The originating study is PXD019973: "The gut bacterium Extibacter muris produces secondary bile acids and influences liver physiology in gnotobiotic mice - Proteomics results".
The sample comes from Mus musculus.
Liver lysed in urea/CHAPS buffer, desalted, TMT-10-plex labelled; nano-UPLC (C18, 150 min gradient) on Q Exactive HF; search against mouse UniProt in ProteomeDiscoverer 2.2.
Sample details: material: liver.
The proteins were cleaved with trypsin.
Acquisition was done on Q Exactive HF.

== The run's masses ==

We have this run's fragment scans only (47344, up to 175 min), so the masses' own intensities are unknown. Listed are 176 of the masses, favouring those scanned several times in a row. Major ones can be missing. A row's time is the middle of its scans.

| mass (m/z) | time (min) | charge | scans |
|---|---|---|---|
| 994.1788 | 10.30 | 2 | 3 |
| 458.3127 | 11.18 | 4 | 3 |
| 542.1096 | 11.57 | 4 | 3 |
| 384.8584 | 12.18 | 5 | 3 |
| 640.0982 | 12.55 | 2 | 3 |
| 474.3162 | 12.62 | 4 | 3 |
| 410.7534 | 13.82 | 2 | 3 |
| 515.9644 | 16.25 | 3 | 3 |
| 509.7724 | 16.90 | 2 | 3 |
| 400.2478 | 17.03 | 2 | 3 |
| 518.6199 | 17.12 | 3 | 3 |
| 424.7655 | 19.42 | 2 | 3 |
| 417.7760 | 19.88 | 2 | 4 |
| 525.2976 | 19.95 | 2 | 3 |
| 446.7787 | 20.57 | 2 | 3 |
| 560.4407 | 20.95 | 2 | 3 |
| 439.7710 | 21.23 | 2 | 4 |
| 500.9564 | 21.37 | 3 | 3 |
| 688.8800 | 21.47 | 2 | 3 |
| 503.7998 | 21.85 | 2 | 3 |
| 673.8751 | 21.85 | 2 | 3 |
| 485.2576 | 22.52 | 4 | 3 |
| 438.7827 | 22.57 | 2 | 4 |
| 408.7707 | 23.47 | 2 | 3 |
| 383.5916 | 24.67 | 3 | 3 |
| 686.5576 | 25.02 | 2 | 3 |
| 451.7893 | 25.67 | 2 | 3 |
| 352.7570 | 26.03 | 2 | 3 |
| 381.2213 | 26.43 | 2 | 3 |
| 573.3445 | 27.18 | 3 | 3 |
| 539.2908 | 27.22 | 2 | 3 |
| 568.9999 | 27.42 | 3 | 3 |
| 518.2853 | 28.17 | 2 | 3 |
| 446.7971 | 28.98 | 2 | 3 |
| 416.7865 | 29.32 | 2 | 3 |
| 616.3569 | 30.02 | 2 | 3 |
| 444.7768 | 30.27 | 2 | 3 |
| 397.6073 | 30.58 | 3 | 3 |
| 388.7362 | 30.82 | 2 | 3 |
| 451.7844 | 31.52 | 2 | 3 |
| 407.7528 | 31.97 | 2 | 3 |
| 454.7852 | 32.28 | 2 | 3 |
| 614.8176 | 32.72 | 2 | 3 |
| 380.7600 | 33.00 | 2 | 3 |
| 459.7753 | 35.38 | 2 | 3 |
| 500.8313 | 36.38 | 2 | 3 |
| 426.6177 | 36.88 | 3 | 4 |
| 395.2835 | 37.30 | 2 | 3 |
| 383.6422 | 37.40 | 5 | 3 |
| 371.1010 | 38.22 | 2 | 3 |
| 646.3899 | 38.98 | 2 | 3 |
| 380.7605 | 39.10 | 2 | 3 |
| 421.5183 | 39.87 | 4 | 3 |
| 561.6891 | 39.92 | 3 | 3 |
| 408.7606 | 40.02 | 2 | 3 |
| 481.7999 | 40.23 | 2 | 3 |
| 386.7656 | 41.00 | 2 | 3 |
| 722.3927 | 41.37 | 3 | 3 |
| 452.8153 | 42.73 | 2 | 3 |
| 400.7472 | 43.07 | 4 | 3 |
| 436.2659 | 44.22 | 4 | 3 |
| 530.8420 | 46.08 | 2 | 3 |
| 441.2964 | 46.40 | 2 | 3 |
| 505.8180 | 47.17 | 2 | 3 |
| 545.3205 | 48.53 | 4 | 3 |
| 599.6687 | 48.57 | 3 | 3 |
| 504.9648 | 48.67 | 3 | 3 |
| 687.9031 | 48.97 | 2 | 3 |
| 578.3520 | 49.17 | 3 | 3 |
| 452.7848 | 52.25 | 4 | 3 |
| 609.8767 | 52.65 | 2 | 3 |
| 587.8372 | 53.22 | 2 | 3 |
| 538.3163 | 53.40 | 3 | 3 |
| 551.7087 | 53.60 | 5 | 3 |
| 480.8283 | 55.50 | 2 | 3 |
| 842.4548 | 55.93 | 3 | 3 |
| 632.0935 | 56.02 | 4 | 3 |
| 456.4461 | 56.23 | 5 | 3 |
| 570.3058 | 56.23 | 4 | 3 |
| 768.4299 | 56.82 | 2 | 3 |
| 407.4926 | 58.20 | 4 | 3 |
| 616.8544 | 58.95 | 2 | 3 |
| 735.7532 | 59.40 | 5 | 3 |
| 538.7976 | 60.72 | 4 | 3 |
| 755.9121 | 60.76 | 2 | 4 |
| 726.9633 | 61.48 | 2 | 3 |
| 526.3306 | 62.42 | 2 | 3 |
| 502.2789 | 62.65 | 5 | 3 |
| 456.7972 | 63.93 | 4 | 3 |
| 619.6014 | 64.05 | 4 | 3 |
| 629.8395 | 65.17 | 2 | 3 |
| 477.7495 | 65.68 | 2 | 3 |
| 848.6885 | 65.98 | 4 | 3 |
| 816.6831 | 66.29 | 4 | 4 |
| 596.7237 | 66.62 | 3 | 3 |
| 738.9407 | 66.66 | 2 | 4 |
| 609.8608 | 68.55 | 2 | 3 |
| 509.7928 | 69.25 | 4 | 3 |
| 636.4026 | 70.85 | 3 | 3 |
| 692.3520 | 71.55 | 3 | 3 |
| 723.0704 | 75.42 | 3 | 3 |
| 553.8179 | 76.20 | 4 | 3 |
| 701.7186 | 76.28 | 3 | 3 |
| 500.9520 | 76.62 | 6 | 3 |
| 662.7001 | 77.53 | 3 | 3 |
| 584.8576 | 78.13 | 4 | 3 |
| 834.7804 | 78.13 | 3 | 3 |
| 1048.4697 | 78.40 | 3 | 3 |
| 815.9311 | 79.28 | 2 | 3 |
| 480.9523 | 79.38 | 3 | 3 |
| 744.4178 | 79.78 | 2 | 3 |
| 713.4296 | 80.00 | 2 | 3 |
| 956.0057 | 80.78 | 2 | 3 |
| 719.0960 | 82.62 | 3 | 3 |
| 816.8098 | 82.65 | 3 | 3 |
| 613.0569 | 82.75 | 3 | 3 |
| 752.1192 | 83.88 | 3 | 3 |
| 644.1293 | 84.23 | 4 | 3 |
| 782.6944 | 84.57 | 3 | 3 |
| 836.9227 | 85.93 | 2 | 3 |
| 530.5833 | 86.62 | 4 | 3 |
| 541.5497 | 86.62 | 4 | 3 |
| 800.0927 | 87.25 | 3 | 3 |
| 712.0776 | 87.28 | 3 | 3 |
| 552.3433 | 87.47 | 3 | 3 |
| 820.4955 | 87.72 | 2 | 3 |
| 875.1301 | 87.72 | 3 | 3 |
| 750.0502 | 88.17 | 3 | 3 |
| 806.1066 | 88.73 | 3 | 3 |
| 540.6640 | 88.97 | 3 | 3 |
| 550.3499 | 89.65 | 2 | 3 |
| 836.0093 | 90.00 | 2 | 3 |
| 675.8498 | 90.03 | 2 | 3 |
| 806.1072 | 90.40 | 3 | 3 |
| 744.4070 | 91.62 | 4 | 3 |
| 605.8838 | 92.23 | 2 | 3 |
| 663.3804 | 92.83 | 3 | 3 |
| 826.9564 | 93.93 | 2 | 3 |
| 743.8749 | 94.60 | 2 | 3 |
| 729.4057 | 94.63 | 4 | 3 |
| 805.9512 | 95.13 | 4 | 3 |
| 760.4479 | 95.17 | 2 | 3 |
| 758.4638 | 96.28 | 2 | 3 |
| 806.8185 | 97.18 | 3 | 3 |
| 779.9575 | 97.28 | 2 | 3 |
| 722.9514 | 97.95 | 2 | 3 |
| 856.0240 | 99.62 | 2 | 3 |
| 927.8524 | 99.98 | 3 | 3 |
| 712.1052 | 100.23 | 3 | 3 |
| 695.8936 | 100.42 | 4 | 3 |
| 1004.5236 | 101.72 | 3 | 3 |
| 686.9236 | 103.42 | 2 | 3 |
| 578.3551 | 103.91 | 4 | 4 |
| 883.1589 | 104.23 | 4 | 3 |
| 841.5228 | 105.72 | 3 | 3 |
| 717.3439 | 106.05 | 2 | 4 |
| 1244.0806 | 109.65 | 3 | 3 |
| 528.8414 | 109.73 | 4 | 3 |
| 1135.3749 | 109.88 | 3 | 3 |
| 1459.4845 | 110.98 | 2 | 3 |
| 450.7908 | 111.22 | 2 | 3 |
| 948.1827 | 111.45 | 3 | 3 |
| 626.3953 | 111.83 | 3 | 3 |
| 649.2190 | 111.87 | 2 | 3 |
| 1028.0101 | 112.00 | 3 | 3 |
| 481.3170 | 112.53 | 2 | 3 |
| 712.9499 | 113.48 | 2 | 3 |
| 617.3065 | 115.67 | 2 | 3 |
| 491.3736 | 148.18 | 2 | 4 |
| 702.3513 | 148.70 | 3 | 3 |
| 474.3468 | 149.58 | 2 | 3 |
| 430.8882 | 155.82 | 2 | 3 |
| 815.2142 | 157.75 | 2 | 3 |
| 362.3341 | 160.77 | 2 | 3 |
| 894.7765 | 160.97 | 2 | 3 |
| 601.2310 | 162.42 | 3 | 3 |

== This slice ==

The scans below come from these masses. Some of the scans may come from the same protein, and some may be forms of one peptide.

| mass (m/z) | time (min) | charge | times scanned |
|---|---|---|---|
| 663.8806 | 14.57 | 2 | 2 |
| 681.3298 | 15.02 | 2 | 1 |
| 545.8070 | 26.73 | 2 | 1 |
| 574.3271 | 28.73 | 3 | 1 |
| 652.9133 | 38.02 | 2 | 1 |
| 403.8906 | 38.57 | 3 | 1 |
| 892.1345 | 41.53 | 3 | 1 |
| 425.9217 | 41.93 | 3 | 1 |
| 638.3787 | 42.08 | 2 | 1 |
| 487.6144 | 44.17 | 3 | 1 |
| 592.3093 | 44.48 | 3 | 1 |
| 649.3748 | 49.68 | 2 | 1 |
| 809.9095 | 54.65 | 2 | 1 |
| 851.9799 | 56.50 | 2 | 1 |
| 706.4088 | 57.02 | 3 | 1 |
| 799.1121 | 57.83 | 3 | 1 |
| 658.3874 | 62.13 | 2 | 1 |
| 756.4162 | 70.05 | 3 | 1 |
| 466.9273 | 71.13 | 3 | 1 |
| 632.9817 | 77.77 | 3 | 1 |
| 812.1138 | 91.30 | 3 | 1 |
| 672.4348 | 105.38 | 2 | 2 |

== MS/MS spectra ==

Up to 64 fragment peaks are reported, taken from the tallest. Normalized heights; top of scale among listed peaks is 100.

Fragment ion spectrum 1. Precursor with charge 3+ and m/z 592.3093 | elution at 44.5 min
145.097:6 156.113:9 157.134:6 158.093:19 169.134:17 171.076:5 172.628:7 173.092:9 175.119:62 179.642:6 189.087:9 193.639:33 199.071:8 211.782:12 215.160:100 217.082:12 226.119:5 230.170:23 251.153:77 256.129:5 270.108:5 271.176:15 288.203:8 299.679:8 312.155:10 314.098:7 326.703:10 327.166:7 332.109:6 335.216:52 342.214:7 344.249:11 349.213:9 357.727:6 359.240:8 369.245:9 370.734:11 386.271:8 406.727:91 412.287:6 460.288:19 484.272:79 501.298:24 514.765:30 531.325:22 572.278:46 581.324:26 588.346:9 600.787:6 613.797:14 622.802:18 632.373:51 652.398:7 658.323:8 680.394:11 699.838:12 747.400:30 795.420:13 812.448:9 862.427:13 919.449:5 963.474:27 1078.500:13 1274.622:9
Interpretation: [+229.1629]-RDPVDTDDTATALR
Match probability: 0.99
Other candidates: n/a
Labelled peaks:
175.12 y1 +R
288.20 y2 +L
359.24 y3 +A
460.29 y4 +T
531.33 y5 +A
632.37 y6 +T
747.40 y7 +D
862.43 y8 +D
963.47 y9 +T
1078.50 y10 +D
1274.62 y12 +PV
386.27 b1 +[+229.1629]-R
193.64 b1^2+
501.30 b2 +D
251.15 b2^2+
299.68 b3^2+ +P
349.21 b4^2+ +V
812.45 b5 +D
406.73 b5^2+
514.77 b7^2+ +TD
572.28 b8^2+ +D
622.80 b9^2+ +T
658.32 b10^2+ +A
158.09 y1-NH3
271.18 y2-NH3
342.21 y3-NH3
484.27 b2-NH3
581.32 b3-NH3
680.39 b4-NH3
795.42 b5-NH3
613.80 b9-H2O^2+
699.84 b11-H2O^2+
145.10 internal TA-CO
173.09 internal TA
189.09 internal DT-CO
199.07 internal DT-H2O
217.08 internal DT
312.16 internal DPV
314.10 internal DTD-H2O
332.11 internal DTD
230.17 intact tag

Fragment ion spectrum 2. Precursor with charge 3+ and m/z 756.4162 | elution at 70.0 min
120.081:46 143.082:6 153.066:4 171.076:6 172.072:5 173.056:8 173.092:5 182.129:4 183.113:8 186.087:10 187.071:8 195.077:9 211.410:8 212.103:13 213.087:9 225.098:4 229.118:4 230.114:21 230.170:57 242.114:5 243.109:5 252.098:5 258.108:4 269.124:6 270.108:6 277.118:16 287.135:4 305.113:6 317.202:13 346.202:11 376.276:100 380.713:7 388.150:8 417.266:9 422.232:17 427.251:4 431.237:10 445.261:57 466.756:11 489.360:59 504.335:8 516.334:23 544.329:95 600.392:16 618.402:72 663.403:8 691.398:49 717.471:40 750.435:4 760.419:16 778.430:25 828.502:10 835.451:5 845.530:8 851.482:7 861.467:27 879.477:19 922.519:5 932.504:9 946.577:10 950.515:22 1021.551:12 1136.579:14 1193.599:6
Interpretation: [+229.1629]-SQVFSTAADGQTQVEIK[+229.1629]
Match probability: 0.99
Other candidates: n/a
Labelled peaks:
376.28 y1 +K[+229.1629]
489.36 y2 +I
618.40 y3 +E
717.47 y4 +V
845.53 y5 +Q
946.58 y6 +T
317.20 b1 +[+229.1629]-S
445.26 b2 +Q
544.33 b3 +V
691.40 b4 +F
778.43 b5 +S
879.48 b6 +T
950.52 b7 +A
1021.55 b8 +A
1136.58 b9 +D
1193.60 b10 +G
600.39 y3-H2O
828.50 y5-NH3
427.25 b2-H2O
760.42 b5-H2O
861.47 b6-H2O
932.50 b7-H2O
417.27 a2
516.33 a3
663.40 a4
750.44 a5
851.48 a6
922.52 a7
143.08 internal AA
173.06 internal DG
173.09 internal TA
186.09 internal GQ
187.07 internal AD
212.10 internal QT-H2O
229.12 internal VE
230.11 internal QT
258.11 internal AAD
269.12 internal GQT-H2O
287.14 internal GQT
120.08 imm(F)
230.17 intact tag

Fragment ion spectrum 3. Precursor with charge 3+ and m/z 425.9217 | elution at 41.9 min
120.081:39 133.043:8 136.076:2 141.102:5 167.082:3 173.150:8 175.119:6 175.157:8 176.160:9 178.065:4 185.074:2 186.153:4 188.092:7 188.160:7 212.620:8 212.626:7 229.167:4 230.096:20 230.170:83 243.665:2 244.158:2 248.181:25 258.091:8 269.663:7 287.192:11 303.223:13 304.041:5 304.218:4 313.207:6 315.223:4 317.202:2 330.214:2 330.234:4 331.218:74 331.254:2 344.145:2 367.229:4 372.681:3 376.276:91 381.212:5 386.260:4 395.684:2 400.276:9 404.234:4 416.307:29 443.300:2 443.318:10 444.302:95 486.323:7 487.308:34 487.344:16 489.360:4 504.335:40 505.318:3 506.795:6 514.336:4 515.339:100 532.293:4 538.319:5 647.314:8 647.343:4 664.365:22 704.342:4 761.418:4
Interpretation: [+229.1629]-TIAPC[+57.0215]QK[+229.1629]
Match probability: 0.99
Other candidates: n/a
Labelled peaks:
376.28 y1 +K[+229.1629]
504.34 y2 +Q
664.37 y3 +C[+57.0215]
761.42 y4 +P
381.21 y4^2+
331.22 b1 +[+229.1629]-T
444.30 b2 +I
515.34 b3 +A
486.32 y2-H2O
487.31 y2-NH3
244.16 y2-NH3^2+
647.34 y3-NH3
303.22 a1
416.31 a2
487.34 a3
230.10 internal PC[+57.0215]-CO
258.09 internal PC[+57.0215]
133.04 imm(C(cam))
230.17 intact tag

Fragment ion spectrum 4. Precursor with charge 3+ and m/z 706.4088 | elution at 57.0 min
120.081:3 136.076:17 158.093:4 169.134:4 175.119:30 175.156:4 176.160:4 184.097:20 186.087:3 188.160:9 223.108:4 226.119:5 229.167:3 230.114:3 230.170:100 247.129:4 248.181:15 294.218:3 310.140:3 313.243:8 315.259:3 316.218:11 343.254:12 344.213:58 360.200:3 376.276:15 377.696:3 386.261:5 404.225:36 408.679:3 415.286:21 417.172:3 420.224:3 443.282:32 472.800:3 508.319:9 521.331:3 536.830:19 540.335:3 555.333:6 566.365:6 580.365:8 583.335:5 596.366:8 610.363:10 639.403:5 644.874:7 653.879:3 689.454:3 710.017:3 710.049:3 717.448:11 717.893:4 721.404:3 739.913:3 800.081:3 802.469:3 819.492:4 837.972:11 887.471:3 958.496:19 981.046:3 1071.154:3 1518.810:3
Interpretation: [+229.1629]-NVPVYK[+229.1629]PQTLDTQR
Match probability: 0.99
Other candidates: n/a
Labelled peaks:
175.12 y1 +R
404.23 y3 +TQ
958.50 y8
739.91 y10^2+ +YK[+229.1629]
837.97 y12^2+ +PV
344.21 b1 +[+229.1629]-N
443.28 b2 +V
540.34 b3 +P
639.40 b4 +V
802.47 b5 +Y
580.37 b6^2+ +K[+229.1629]
158.09 y1-NH3
316.22 a1
415.29 a2
226.12 internal PQ
230.11 internal QT
521.33 internal YK[+229.1629]
717.45 internal PVYK[+229.1629]
136.08 imm(Y)
230.17 intact tag

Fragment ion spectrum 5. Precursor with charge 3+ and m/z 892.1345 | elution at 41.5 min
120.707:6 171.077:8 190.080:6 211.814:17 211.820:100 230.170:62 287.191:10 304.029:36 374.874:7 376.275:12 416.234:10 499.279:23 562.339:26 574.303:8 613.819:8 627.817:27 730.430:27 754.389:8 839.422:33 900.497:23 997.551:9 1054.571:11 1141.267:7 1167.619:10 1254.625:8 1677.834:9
Interpretation: [+229.1629]-GETGPAGRP[+15.9949]GEVGPP[+15.9949]GPP[+15.9949]GPAGEK[+229.1629]
Match probability: 0.35
Other candidates: n/a
Labelled peaks:
376.28 y1 +K[+229.1629]
562.34 y3 +GE
730.43 y5 +PA
900.50 y7 +P[+15.9949]G
997.55 y8 +P
499.28 y8^2+
1054.57 y9 +G
1167.62 y10 +P[+15.9949]
287.19 b1 +[+229.1629]-G
416.23 b2 +E
574.30 b4 +TG
1254.63 b11
627.82 b11^2+
754.39 b14^2+ +VGP
1677.83 b16 +P[+15.9949]G
839.42 b16^2+
171.08 internal P[+15.9949]G
230.17 intact tag

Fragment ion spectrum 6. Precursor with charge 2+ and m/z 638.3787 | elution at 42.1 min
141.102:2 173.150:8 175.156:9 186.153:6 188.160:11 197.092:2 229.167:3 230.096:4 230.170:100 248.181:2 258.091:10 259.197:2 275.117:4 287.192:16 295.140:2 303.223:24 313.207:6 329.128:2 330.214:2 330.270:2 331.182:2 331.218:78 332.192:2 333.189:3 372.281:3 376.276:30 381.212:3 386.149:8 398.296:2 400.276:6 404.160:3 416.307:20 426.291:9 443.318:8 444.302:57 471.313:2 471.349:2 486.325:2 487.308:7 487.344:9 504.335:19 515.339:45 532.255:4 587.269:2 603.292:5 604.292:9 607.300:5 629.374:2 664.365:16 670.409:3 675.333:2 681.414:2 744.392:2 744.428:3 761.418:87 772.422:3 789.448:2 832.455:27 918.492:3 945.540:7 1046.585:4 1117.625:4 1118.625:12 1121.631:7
The same neutral mass as scan 3, at another charge and at about the same time. Shared peaks include scan 3's b1, b2, b3, y1, y2, y3, y4 and y4^2+.
Interpretation: [+229.1629]-TIAPC[+57.0215]QK[+229.1629]
Match probability: 0.99
Other candidates: n/a
Labelled peaks:
376.28 y1 +K[+229.1629]
504.34 y2 +Q
664.37 y3 +C[+57.0215]
761.42 y4 +P
381.21 y4^2+
832.46 y5 +A
945.54 y6 +I
331.22 b1 +[+229.1629]-T
444.30 b2 +I
515.34 b3 +A
772.42 b5 +PC[+57.0215]
486.33 y2-H2O
487.31 y2-NH3
744.39 y4-NH3
426.29 b2-H2O
303.22 a1
416.31 a2
487.34 a3
744.43 a5
629.37 precursor-H2O^2+
230.10 internal PC[+57.0215]-CO
258.09 internal PC[+57.0215]
329.13 internal APC[+57.0215]
386.15 internal PC[+57.0215]Q
230.17 intact tag

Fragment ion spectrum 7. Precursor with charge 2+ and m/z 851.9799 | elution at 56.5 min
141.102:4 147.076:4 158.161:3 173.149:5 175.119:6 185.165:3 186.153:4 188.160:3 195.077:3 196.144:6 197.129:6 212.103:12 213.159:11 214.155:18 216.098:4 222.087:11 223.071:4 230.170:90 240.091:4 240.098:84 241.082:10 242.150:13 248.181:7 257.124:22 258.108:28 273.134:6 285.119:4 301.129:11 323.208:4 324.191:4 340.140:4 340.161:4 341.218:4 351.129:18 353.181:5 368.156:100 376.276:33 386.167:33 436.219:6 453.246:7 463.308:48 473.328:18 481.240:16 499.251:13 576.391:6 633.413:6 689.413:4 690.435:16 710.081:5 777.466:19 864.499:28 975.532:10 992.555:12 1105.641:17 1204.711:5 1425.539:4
Interpretation: EQQIVIQSSGGLSK[+229.1629]
Match probability: 0.99
Other candidates: n/a
Labelled peaks:
376.28 y1 +K[+229.1629]
463.31 y2 +S
576.39 y3 +L
633.41 y4 +G
690.44 y5 +G
777.47 y6 +S
864.50 y7 +S
992.56 y8 +Q
1105.64 y9 +I
1204.71 y10 +V
258.11 b2 +EQ
386.17 b3 +Q
499.25 b4 +I
975.53 y8-NH3
240.10 b2-H2O
241.08 b2-NH3
368.16 b3-H2O
481.24 b4-H2O
185.17 internal IV-CO
213.16 internal IV
214.16 internal QI-CO
216.10 internal QS
242.15 internal QI
257.12 internal QQ
341.22 internal QIV
230.17 intact tag

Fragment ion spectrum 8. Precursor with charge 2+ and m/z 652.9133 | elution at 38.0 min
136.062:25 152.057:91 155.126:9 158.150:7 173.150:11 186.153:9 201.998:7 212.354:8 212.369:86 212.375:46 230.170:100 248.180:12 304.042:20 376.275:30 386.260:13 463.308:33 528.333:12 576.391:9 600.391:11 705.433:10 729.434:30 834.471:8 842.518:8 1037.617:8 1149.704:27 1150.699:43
Interpretation: LK[+229.1629]EEISK[+229.1629]
Match probability: 0.99
Other candidates: n/a
Labelled peaks:
376.28 y1 +K[+229.1629]
463.31 y2 +S
576.39 y3 +I
705.43 y4 +E
834.47 y5 +E
600.39 b3 +LK[+229.1629]E
729.43 b4 +E
842.52 b5 +I
230.17 intact tag

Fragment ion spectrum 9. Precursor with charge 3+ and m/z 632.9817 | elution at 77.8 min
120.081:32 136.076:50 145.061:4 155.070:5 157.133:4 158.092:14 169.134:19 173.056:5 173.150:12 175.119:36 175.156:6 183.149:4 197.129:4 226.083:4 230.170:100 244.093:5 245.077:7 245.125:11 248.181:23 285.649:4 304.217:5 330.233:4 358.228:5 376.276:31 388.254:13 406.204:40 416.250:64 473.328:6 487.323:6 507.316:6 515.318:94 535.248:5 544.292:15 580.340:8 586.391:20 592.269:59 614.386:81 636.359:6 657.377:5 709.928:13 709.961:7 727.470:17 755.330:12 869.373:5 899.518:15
Interpretation: [+229.1629]-WVVIGDENYGEGSSR
Match probability: 0.99
Other candidates: n/a
Labelled peaks:
175.12 y1 +R
406.20 y4 +GSS
535.25 y5 +E
592.27 y6 +G
755.33 y7 +Y
869.37 y8 +N
416.25 b1 +[+229.1629]-W
515.32 b2 +V
614.39 b3 +V
727.47 b4 +I
899.52 b6 +GD
158.09 y1-NH3
245.13 y2-NH3
388.25 a1
487.32 a2
586.39 a3
145.06 internal GS
173.06 internal GD
226.08 internal EN-H2O
244.09 internal EN
245.08 internal DE
136.08 imm(Y)
230.17 intact tag

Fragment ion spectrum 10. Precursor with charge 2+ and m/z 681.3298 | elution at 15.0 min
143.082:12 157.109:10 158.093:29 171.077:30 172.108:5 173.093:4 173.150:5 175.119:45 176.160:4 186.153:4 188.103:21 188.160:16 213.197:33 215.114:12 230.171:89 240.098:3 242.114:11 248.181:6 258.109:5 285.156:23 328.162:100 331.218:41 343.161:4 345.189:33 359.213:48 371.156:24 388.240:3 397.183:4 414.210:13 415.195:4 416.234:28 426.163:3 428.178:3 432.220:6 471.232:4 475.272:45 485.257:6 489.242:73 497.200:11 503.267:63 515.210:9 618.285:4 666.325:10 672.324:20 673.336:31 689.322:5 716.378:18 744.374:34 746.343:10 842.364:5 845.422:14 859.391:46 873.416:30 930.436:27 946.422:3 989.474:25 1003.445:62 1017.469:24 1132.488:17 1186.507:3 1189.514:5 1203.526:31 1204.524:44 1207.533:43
Interpretation: [+229.1629]-EGSP[+15.9949]GAEGSP[+15.9949]GR
Match probability: 0.75
Other candidates: n/a
Labelled peaks:
175.12 y1 +R
345.19 y3 +P[+15.9949]G
432.22 y4 +S
489.24 y5 +G
618.29 y6 +E
689.32 y7 +A
746.34 y8 +G
859.39 y9 +P[+15.9949]
946.42 y10 +S
1003.45 y11 +G
359.21 b1 +[+229.1629]-E
416.23 b2 +G
503.27 b3 +S
673.34 b5 +P[+15.9949]G
744.37 b6 +A
873.42 b7 +E
930.44 b8 +G
1017.47 b9 +S
157.11 y1-H2O
158.09 y1-NH3
215.11 y2-NH3
328.16 y3-NH3
414.21 y4-H2O
415.20 y4-NH3
471.23 y5-H2O
842.36 y9-NH3
485.26 b3-H2O
331.22 a1
388.24 a2
475.27 a3
716.38 a6
845.42 a7
989.47 a9
672.32 precursor-H2O^2+
143.08 internal P[+15.9949]G-CO
171.08 internal P[+15.9949]G
240.10 internal GSP[+15.9949]-H2O
242.11 internal P[+15.9949]GA
258.11 internal GSP[+15.9949]
371.16 internal P[+15.9949]GAE
428.18 internal P[+15.9949]GAEG
515.21 internal P[+15.9949]GAEGS
230.17 intact tag

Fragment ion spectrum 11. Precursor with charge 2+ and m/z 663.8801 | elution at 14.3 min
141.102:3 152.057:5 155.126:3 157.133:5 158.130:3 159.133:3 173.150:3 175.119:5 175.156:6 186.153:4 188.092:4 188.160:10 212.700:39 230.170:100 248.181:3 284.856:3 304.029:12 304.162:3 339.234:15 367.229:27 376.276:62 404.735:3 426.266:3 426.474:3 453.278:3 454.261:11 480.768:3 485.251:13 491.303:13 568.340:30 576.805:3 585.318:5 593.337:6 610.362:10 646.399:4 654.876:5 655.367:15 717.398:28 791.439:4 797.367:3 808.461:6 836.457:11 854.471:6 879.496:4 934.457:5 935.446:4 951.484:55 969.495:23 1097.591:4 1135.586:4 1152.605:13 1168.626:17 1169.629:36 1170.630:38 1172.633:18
Interpretation: [+229.1629]-HSRPEDK[+229.1629]
Match probability: 0.90
Other candidates: n/a
Labelled peaks:
376.28 y1 +K[+229.1629]
491.30 y2 +D
717.40 y4 +PE
480.77 y6^2+ +SR
367.23 b1 +[+229.1629]-H
454.26 b2 +S
610.36 b3 +R
836.46 b5 +PE
951.48 b6 +D
593.34 b3-NH3
934.46 b6-NH3
339.23 a1
426.27 a2
808.46 a5
654.88 precursor-H2O^2+
655.37 precursor-NH3^2+
230.17 intact tag

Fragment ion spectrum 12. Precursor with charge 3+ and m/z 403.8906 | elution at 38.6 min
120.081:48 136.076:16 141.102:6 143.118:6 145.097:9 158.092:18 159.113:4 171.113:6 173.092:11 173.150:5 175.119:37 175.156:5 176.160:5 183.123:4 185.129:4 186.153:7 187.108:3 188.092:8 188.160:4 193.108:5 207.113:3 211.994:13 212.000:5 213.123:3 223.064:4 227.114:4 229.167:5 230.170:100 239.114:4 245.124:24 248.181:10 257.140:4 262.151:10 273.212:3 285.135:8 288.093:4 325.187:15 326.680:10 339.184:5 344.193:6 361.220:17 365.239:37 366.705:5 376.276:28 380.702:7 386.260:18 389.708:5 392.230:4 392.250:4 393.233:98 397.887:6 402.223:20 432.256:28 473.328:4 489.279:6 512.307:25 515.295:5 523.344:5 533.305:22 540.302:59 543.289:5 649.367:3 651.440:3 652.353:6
Interpretation: [+229.1629]-YFHTAVSR
Match probability: 0.99
Other candidates: n/a
Labelled peaks:
175.12 y1 +R
262.15 y2 +S
361.22 y3 +V
432.26 y4 +A
533.31 y5 +T
393.23 b1 +[+229.1629]-Y
540.30 b2 +F
339.18 b3^2+ +H
389.71 b4^2+ +T
158.09 y1-NH3
245.12 y2-NH3
344.19 y3-NH3
515.30 y5-H2O
652.35 y6-H2O
326.68 y6-H2O^2+
380.70 b4-H2O^2+
365.24 a1
512.31 a2
649.37 a3
397.89 precursor-H2O^3+
143.12 internal AV-CO
145.10 internal TA-CO
159.11 internal VS-CO
171.11 internal AV
173.09 internal TA
187.11 internal VS
239.11 internal HT
257.14 internal FH-CO
285.14 internal FH
120.08 imm(F)
136.08 imm(Y)
230.17 intact tag

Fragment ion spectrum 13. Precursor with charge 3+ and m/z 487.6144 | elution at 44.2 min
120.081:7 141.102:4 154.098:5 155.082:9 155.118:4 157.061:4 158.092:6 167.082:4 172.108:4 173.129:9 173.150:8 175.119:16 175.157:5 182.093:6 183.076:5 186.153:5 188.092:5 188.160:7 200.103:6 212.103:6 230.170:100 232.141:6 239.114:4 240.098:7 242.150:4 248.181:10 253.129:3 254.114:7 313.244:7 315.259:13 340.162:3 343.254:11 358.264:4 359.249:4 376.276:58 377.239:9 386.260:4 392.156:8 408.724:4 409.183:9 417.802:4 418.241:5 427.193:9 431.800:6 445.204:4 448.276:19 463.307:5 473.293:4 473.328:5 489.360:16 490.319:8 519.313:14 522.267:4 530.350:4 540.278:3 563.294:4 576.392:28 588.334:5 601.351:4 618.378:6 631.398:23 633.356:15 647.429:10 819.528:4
Interpretation: QAASSLQQASLK[+229.1629]
Match probability: 0.99
Other candidates: n/a
Labelled peaks:
376.28 y1 +K[+229.1629]
489.36 y2 +L
576.39 y3 +S
647.43 y4 +A
200.10 b2 +QA
445.20 b5 +ASS
358.26 y1-H2O
359.25 y1-NH3
182.09 b2-H2O
183.08 b2-NH3
253.13 b3-H2O
254.11 b3-NH3
340.16 b4-H2O
427.19 b5-H2O
540.28 b6-H2O
172.11 a2
230.17 intact tag

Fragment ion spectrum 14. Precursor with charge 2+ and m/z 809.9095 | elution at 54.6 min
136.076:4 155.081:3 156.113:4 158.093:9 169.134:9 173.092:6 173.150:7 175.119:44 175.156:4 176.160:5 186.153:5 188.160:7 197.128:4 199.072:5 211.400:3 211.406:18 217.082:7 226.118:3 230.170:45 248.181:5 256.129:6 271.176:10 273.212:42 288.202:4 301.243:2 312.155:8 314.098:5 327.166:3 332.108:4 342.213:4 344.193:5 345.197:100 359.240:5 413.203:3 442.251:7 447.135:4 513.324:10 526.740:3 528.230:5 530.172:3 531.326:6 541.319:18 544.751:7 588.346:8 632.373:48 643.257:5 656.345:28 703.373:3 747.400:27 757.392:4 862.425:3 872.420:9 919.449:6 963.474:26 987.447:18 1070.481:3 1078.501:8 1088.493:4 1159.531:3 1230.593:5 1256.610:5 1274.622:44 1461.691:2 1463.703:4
Against scan 1, the neutral mass is about 156.10 Da lighter. The peaks in common include that scan's y3, y5, y6, y7, y8, y9, y10 and y12. Shifted by that mass: scan 1's b2 to 345.20 (b1 here), b5 to 656.35 (b4 here).
Interpretation: [+229.1629]-DPVDTDDTATALR
Match probability: 0.99
Other candidates: n/a
Labelled peaks:
175.12 y1 +R
288.20 y2 +L
359.24 y3 +A
531.33 y5 +AT
632.37 y6 +T
747.40 y7 +D
862.43 y8 +D
963.47 y9 +T
1078.50 y10 +D
1274.62 y12 +PV
345.20 b1 +[+229.1629]-D
442.25 b2 +P
541.32 b3 +V
656.35 b4 +D
757.39 b5 +T
872.42 b6 +D
987.45 b7 +D
1088.49 b8 +T
1159.53 b9 +A
158.09 y1-NH3
271.18 y2-NH3
342.21 y3-NH3
1256.61 y12-H2O
1070.48 b8-H2O
513.32 a3
155.08 internal TA-H2O
169.13 internal PV-CO
173.09 internal TA
197.13 internal PV
199.07 internal DT-H2O
217.08 internal DT
312.16 internal PVD
314.10 internal DTD-H2O
332.11 internal DTD
413.20 internal PVDT
447.14 internal DTDD
528.23 internal PVDTD
643.26 internal PVDTDD
230.17 intact tag

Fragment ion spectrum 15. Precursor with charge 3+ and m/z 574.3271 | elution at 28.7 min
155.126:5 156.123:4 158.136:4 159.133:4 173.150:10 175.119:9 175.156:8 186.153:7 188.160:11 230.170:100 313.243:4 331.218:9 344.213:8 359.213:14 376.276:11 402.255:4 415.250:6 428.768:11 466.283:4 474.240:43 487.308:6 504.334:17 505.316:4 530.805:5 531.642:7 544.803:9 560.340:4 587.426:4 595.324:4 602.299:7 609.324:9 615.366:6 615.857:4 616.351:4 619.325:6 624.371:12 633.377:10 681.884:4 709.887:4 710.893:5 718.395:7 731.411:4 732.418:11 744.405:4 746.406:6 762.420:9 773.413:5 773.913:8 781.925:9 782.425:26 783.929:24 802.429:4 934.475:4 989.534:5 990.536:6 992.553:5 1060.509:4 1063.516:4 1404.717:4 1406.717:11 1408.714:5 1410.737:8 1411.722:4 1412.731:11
Interpretation: [+229.1629]-EDQK[+229.1629]EEK[+229.1629]Q
Match probability: 0.99
Other candidates: n/a
Labelled peaks:
504.33 y2 +K[+229.1629]Q
633.38 y3 +E
762.42 y4 +E
560.34 y5^2+ +K[+229.1629]
624.37 y6^2+ +Q
681.88 y7^2+ +D
359.21 b1 +[+229.1629]-E
474.24 b2 +D
602.30 b3 +Q
544.80 b5^2+ +K[+229.1629]E
609.32 b6^2+ +E
487.31 y2-NH3
615.37 y3-H2O
616.35 y3-NH3
744.41 y4-H2O
615.86 y6-NH3^2+
331.22 a1
230.17 intact tag

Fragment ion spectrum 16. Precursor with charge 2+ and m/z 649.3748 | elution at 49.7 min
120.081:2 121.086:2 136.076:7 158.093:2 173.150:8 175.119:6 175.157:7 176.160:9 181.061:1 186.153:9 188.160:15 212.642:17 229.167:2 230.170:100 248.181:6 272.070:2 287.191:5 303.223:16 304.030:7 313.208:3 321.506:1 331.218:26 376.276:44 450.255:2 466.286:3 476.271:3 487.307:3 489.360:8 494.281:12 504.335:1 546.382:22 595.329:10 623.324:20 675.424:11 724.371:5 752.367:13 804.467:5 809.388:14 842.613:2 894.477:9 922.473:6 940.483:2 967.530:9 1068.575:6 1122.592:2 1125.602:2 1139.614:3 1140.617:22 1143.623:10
Interpretation: [+229.1629]-TYEEGLK[+229.1629]
Match probability: 0.99
Other candidates: n/a
Labelled peaks:
376.28 y1 +K[+229.1629]
489.36 y2 +L
546.38 y3 +G
675.42 y4 +E
804.47 y5 +E
967.53 y6 +Y
331.22 b1 +[+229.1629]-T
494.28 b2 +Y
623.32 b3 +E
752.37 b4 +E
809.39 b5 +G
922.47 b6 +L
476.27 b2-H2O
303.22 a1
466.29 a2
595.33 a3
724.37 a4
894.48 a6
136.08 imm(Y)
230.17 intact tag

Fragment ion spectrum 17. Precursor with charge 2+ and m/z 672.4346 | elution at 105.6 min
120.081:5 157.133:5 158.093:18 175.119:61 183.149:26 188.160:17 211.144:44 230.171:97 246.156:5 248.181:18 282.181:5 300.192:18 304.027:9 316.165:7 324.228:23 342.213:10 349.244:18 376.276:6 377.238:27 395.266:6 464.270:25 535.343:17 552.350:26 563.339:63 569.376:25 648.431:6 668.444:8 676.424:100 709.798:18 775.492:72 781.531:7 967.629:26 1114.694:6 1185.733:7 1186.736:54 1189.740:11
Interpretation: [+229.1629]-FSVLVPLLAR
Match probability: 0.99
Other candidates: n/a
Labelled peaks:
175.12 y1 +R
246.16 y2 +A
569.38 y5 +PLL
668.44 y6 +V
781.53 y7 +L
967.63 y9 +SV
377.24 b1 +[+229.1629]-F
464.27 b2 +S
563.34 b3 +V
676.42 b4 +L
775.49 b5 +V
158.09 y1-NH3
342.21 y3-NH3
552.35 y5-NH3
349.24 a1
535.34 a3
648.43 a4
183.15 internal PL-CO
211.14 internal PL
282.18 internal SVL-H2O
300.19 internal SVL
324.23 internal PLL
395.27 internal PLLA
120.08 imm(F)
230.17 intact tag

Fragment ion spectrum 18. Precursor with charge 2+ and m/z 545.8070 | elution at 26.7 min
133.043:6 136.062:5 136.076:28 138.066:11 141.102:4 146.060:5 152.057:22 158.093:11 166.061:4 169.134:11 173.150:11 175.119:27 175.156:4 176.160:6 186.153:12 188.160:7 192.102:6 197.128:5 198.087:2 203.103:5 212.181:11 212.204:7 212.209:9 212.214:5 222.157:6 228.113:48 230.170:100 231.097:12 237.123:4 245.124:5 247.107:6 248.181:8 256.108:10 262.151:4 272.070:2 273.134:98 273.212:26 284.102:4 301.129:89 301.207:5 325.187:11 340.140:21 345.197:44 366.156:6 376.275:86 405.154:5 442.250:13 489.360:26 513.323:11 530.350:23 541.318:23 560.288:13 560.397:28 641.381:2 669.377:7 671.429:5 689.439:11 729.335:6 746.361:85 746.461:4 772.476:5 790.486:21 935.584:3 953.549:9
Interpretation: HYTEAIK[+229.1629]
Match probability: 0.99
Other candidates: n/a
Labelled peaks:
376.28 y1 +K[+229.1629]
489.36 y2 +I
560.40 y3 +A
689.44 y4 +E
790.49 y5 +T
953.55 y6 +Y
301.13 b2 +HY
671.43 y4-H2O
772.48 y5-H2O
273.13 a2
136.08 imm(Y)
230.17 intact tag

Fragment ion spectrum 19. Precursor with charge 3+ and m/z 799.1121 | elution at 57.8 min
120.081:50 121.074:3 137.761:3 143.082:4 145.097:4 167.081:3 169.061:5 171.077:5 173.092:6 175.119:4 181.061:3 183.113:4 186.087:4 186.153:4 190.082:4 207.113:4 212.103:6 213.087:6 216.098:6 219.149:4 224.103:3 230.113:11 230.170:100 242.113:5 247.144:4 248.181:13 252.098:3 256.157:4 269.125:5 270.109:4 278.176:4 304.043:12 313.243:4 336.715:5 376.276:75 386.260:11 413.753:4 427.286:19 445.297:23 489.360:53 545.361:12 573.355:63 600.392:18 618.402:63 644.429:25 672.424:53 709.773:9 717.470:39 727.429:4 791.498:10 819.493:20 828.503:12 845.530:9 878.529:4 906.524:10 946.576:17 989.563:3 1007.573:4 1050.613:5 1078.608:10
Against scan 2, this peptide measures about 128.09 Da heavier. Recurring here: that scan's y1, y2, y3, y4, y5 and y6. Shifted by that mass: scan 2's b1 to 445.30 (b2 here), b2 to 573.36 (b3 here), b3 to 672.42 (b4 here), b4 to 819.49 (b5 here), b5 to 906.52 (b6 here).
Interpretation: K[+229.1629]SQVFSTAADGQTQVEIK[+229.1629]
Match probability: 0.98
Other candidates: n/a
Labelled peaks:
376.28 y1 +K[+229.1629]
489.36 y2 +I
618.40 y3 +E
717.47 y4 +V
845.53 y5 +Q
946.58 y6 +T
445.30 b2 +K[+229.1629]S
573.36 b3 +Q
672.42 b4 +V
336.72 b4^2+
819.49 b5 +F
906.52 b6 +S
1007.57 b7 +T
1078.61 b8 +A
600.39 y3-H2O
828.50 y5-NH3
427.29 b2-H2O
278.18 b3-H2O^2+
989.56 b7-H2O
545.36 a3
644.43 a4
791.50 a5
878.53 a6
1050.61 a8
143.08 internal AA
145.10 internal TA-CO
173.09 internal TA
186.09 internal GQ
212.10 internal QT-H2O
216.10 internal SQ
219.15 internal VF-CO
230.11 internal QT
247.14 internal VF
120.08 imm(F)
230.17 intact tag

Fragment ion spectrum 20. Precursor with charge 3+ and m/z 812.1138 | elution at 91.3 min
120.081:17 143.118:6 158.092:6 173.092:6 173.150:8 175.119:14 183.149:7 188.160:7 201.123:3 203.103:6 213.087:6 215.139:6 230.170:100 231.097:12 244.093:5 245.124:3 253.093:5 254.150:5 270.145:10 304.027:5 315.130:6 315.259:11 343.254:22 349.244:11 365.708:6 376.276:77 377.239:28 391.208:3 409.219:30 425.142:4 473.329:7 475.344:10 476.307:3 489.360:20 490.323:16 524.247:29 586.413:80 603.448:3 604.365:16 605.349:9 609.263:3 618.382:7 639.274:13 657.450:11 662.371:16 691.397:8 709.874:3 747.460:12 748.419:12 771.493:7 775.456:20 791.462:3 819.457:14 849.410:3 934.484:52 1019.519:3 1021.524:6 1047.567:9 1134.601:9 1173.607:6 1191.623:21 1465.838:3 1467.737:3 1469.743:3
Interpretation: [+229.1629]-IFNSGADLSGITEENAPLK[+229.1629]
Match probability: 0.99
Other candidates: n/a
Labelled peaks:
376.28 y1 +K[+229.1629]
489.36 y2 +L
586.41 y3 +P
657.45 y4 +A
771.49 y5 +N
343.25 b1 +[+229.1629]-I
490.32 b2 +F
604.37 b3 +N
691.40 b4 +S
748.42 b5 +G
819.46 b6 +A
934.48 b7 +D
1047.57 b8 +L
1134.60 b9 +S
1191.62 b10 +G
1173.61 b10-H2O
315.26 a1
791.46 a6
201.12 internal LS
203.10 internal TE-CO
213.09 internal TE-H2O
215.14 internal IT
231.10 internal TE
244.09 internal EN
315.13 internal ENA
120.08 imm(F)
230.17 intact tag

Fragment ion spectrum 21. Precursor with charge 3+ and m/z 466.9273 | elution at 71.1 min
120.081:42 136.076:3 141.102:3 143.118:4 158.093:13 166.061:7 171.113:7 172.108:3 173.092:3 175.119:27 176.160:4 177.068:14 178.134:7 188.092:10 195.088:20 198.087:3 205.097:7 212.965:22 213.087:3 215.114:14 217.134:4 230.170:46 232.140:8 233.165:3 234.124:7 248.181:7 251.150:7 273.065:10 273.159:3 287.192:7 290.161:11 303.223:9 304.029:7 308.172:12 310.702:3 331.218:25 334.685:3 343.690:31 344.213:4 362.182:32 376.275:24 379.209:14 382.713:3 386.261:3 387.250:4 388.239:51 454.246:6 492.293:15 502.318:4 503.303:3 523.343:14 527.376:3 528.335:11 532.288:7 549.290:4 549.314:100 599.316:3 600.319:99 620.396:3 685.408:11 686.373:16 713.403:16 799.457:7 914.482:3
Interpretation: [+229.1629]-TGPN[+0.9840]LHGLFGR
Match probability: 0.99
Other candidates: n/a
Labelled peaks:
175.12 y1 +R
232.14 y2 +G
379.21 y3 +F
492.29 y4 +L
549.31 y5 +G
686.37 y6 +H
343.69 y6^2+
799.46 y7 +L
914.48 y8 +N[+0.9840]
331.22 b1 +[+229.1629]-T
388.24 b2 +G
600.32 b4 +PN[+0.9840]
713.40 b5 +L
454.25 b7^2+ +HG
158.09 y1-NH3
215.11 y2-NH3
362.18 y3-NH3
532.29 y5-NH3
303.22 a1
685.41 a5
143.12 internal GL-CO
171.11 internal GL
195.09 internal HG
205.10 internal FG
213.09 internal PN[+0.9840]
251.15 internal LH
308.17 internal LHG
120.08 imm(F)
230.17 intact tag

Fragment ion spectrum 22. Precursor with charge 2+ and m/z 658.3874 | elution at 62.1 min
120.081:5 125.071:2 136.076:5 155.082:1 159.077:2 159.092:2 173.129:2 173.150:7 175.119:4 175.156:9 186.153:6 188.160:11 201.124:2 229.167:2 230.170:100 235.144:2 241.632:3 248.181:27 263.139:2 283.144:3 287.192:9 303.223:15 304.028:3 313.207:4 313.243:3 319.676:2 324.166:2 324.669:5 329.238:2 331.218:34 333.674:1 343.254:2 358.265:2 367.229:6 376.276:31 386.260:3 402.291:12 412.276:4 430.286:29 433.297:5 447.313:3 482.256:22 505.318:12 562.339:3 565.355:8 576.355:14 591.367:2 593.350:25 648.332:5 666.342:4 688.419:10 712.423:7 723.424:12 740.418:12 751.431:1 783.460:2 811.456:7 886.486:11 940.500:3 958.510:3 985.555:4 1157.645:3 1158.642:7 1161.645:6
Interpretation: [+229.1629]-TVYFAEK[+229.1629]
Match probability: 0.99
Other candidates: n/a
Labelled peaks:
376.28 y1 +K[+229.1629]
505.32 y2 +E
576.36 y3 +A
723.42 y4 +F
886.49 y5 +Y
985.56 y6 +V
331.22 b1 +[+229.1629]-T
430.29 b2 +V
593.35 b3 +Y
740.42 b4 +F
811.46 b5 +A
940.50 b6 +E
358.27 y1-H2O
412.28 b2-H2O
303.22 a1
402.29 a2
565.36 a3
712.42 a4
783.46 a5
235.14 internal VY-CO
263.14 internal VY
120.08 imm(F)
136.08 imm(Y)
230.17 intact tag

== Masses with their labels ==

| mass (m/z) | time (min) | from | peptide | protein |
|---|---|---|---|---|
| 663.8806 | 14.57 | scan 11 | [+229.1629]-HSRPEDK[+229.1629] | H2-K1 |
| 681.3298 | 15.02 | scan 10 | [+229.1629]-EGSP[+15.9949]GAEGSP[+15.9949]GR (uncertain) | Col1a1, if the peptide is right |
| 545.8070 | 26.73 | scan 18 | HYTEAIK[+229.1629] | Stip1 |
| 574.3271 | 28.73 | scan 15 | [+229.1629]-EDQK[+229.1629]EEK[+229.1629]Q | Hspa9 |
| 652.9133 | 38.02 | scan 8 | LK[+229.1629]EEISK[+229.1629] | Hspa9 |
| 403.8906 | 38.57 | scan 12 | [+229.1629]-YFHTAVSR | H2-K1 (or a close relative) |
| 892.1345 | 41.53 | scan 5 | [+229.1629]-GETGPAGRP[+15.9949]GEVGPP[+15.9949]GPP[+15.9949]GPAGEK[+229.1629] (only a guess) | Col1a1, if the peptide is right |
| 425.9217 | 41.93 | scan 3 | [+229.1629]-TIAPC[+57.0215]QK[+229.1629] | Hspa9 |
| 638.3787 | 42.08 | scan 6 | [+229.1629]-TIAPC[+57.0215]QK[+229.1629] | Hspa9 |
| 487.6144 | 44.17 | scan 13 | QAASSLQQASLK[+229.1629] | Hspa9 |
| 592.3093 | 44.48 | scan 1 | [+229.1629]-RDPVDTDDTATALR | Nudt7 |
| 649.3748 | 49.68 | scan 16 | [+229.1629]-TYEEGLK[+229.1629] | Stip1 |
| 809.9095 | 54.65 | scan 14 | [+229.1629]-DPVDTDDTATALR | Nudt7 |
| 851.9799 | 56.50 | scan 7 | EQQIVIQSSGGLSK[+229.1629] | Hspa9 |
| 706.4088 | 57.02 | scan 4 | [+229.1629]-NVPVYK[+229.1629]PQTLDTQR | Chdh |
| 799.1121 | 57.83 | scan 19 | K[+229.1629]SQVFSTAADGQTQVEIK[+229.1629] | Hspa9 |
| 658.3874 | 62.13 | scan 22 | [+229.1629]-TVYFAEK[+229.1629] | Crip2 |
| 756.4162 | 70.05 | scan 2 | [+229.1629]-SQVFSTAADGQTQVEIK[+229.1629] | Hspa9 |
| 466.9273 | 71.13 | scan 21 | [+229.1629]-TGPN[+0.9840]LHGLFGR | Cycs |
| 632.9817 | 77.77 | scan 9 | [+229.1629]-WVVIGDENYGEGSSR | Aco2 |
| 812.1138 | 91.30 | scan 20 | [+229.1629]-IFNSGADLSGITEENAPLK[+229.1629] | Serpina1e |
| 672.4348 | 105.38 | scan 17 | [+229.1629]-FSVLVPLLAR | Nudt7 |

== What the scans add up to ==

- Scans 1, 14 and 17: 3 peptides of Peroxisomal coenzyme A diphosphatase NUDT7 (Nudt7, Q99P30). These scans cover residues 40-49 and 78-91 of its 236 residues.
- Scans 2, 3, 6, 7, 8, 13, 15 and 19: 7 peptides of Stress-70 protein, mitochondrial (Hspa9, P38647). These scans cover residues 362-368, 468-485, 542-555, 611-617, 635-646 and 672-679 of its 679 residues.
- Scans 11 and 12: 2 peptides of H-2 class I histocompatibility antigen, K-K alpha chain (H2-K1, P04223). These scans cover residues 28-35 and 213-219 of its 369 residues. 1 of the peptides could also come from a close relative.
- Scans 16 and 18: 2 peptides of Stress-induced-phosphoprotein 1 (Stip1, Q60864). These scans cover residues 94-100 and 382-388 of its 543 residues.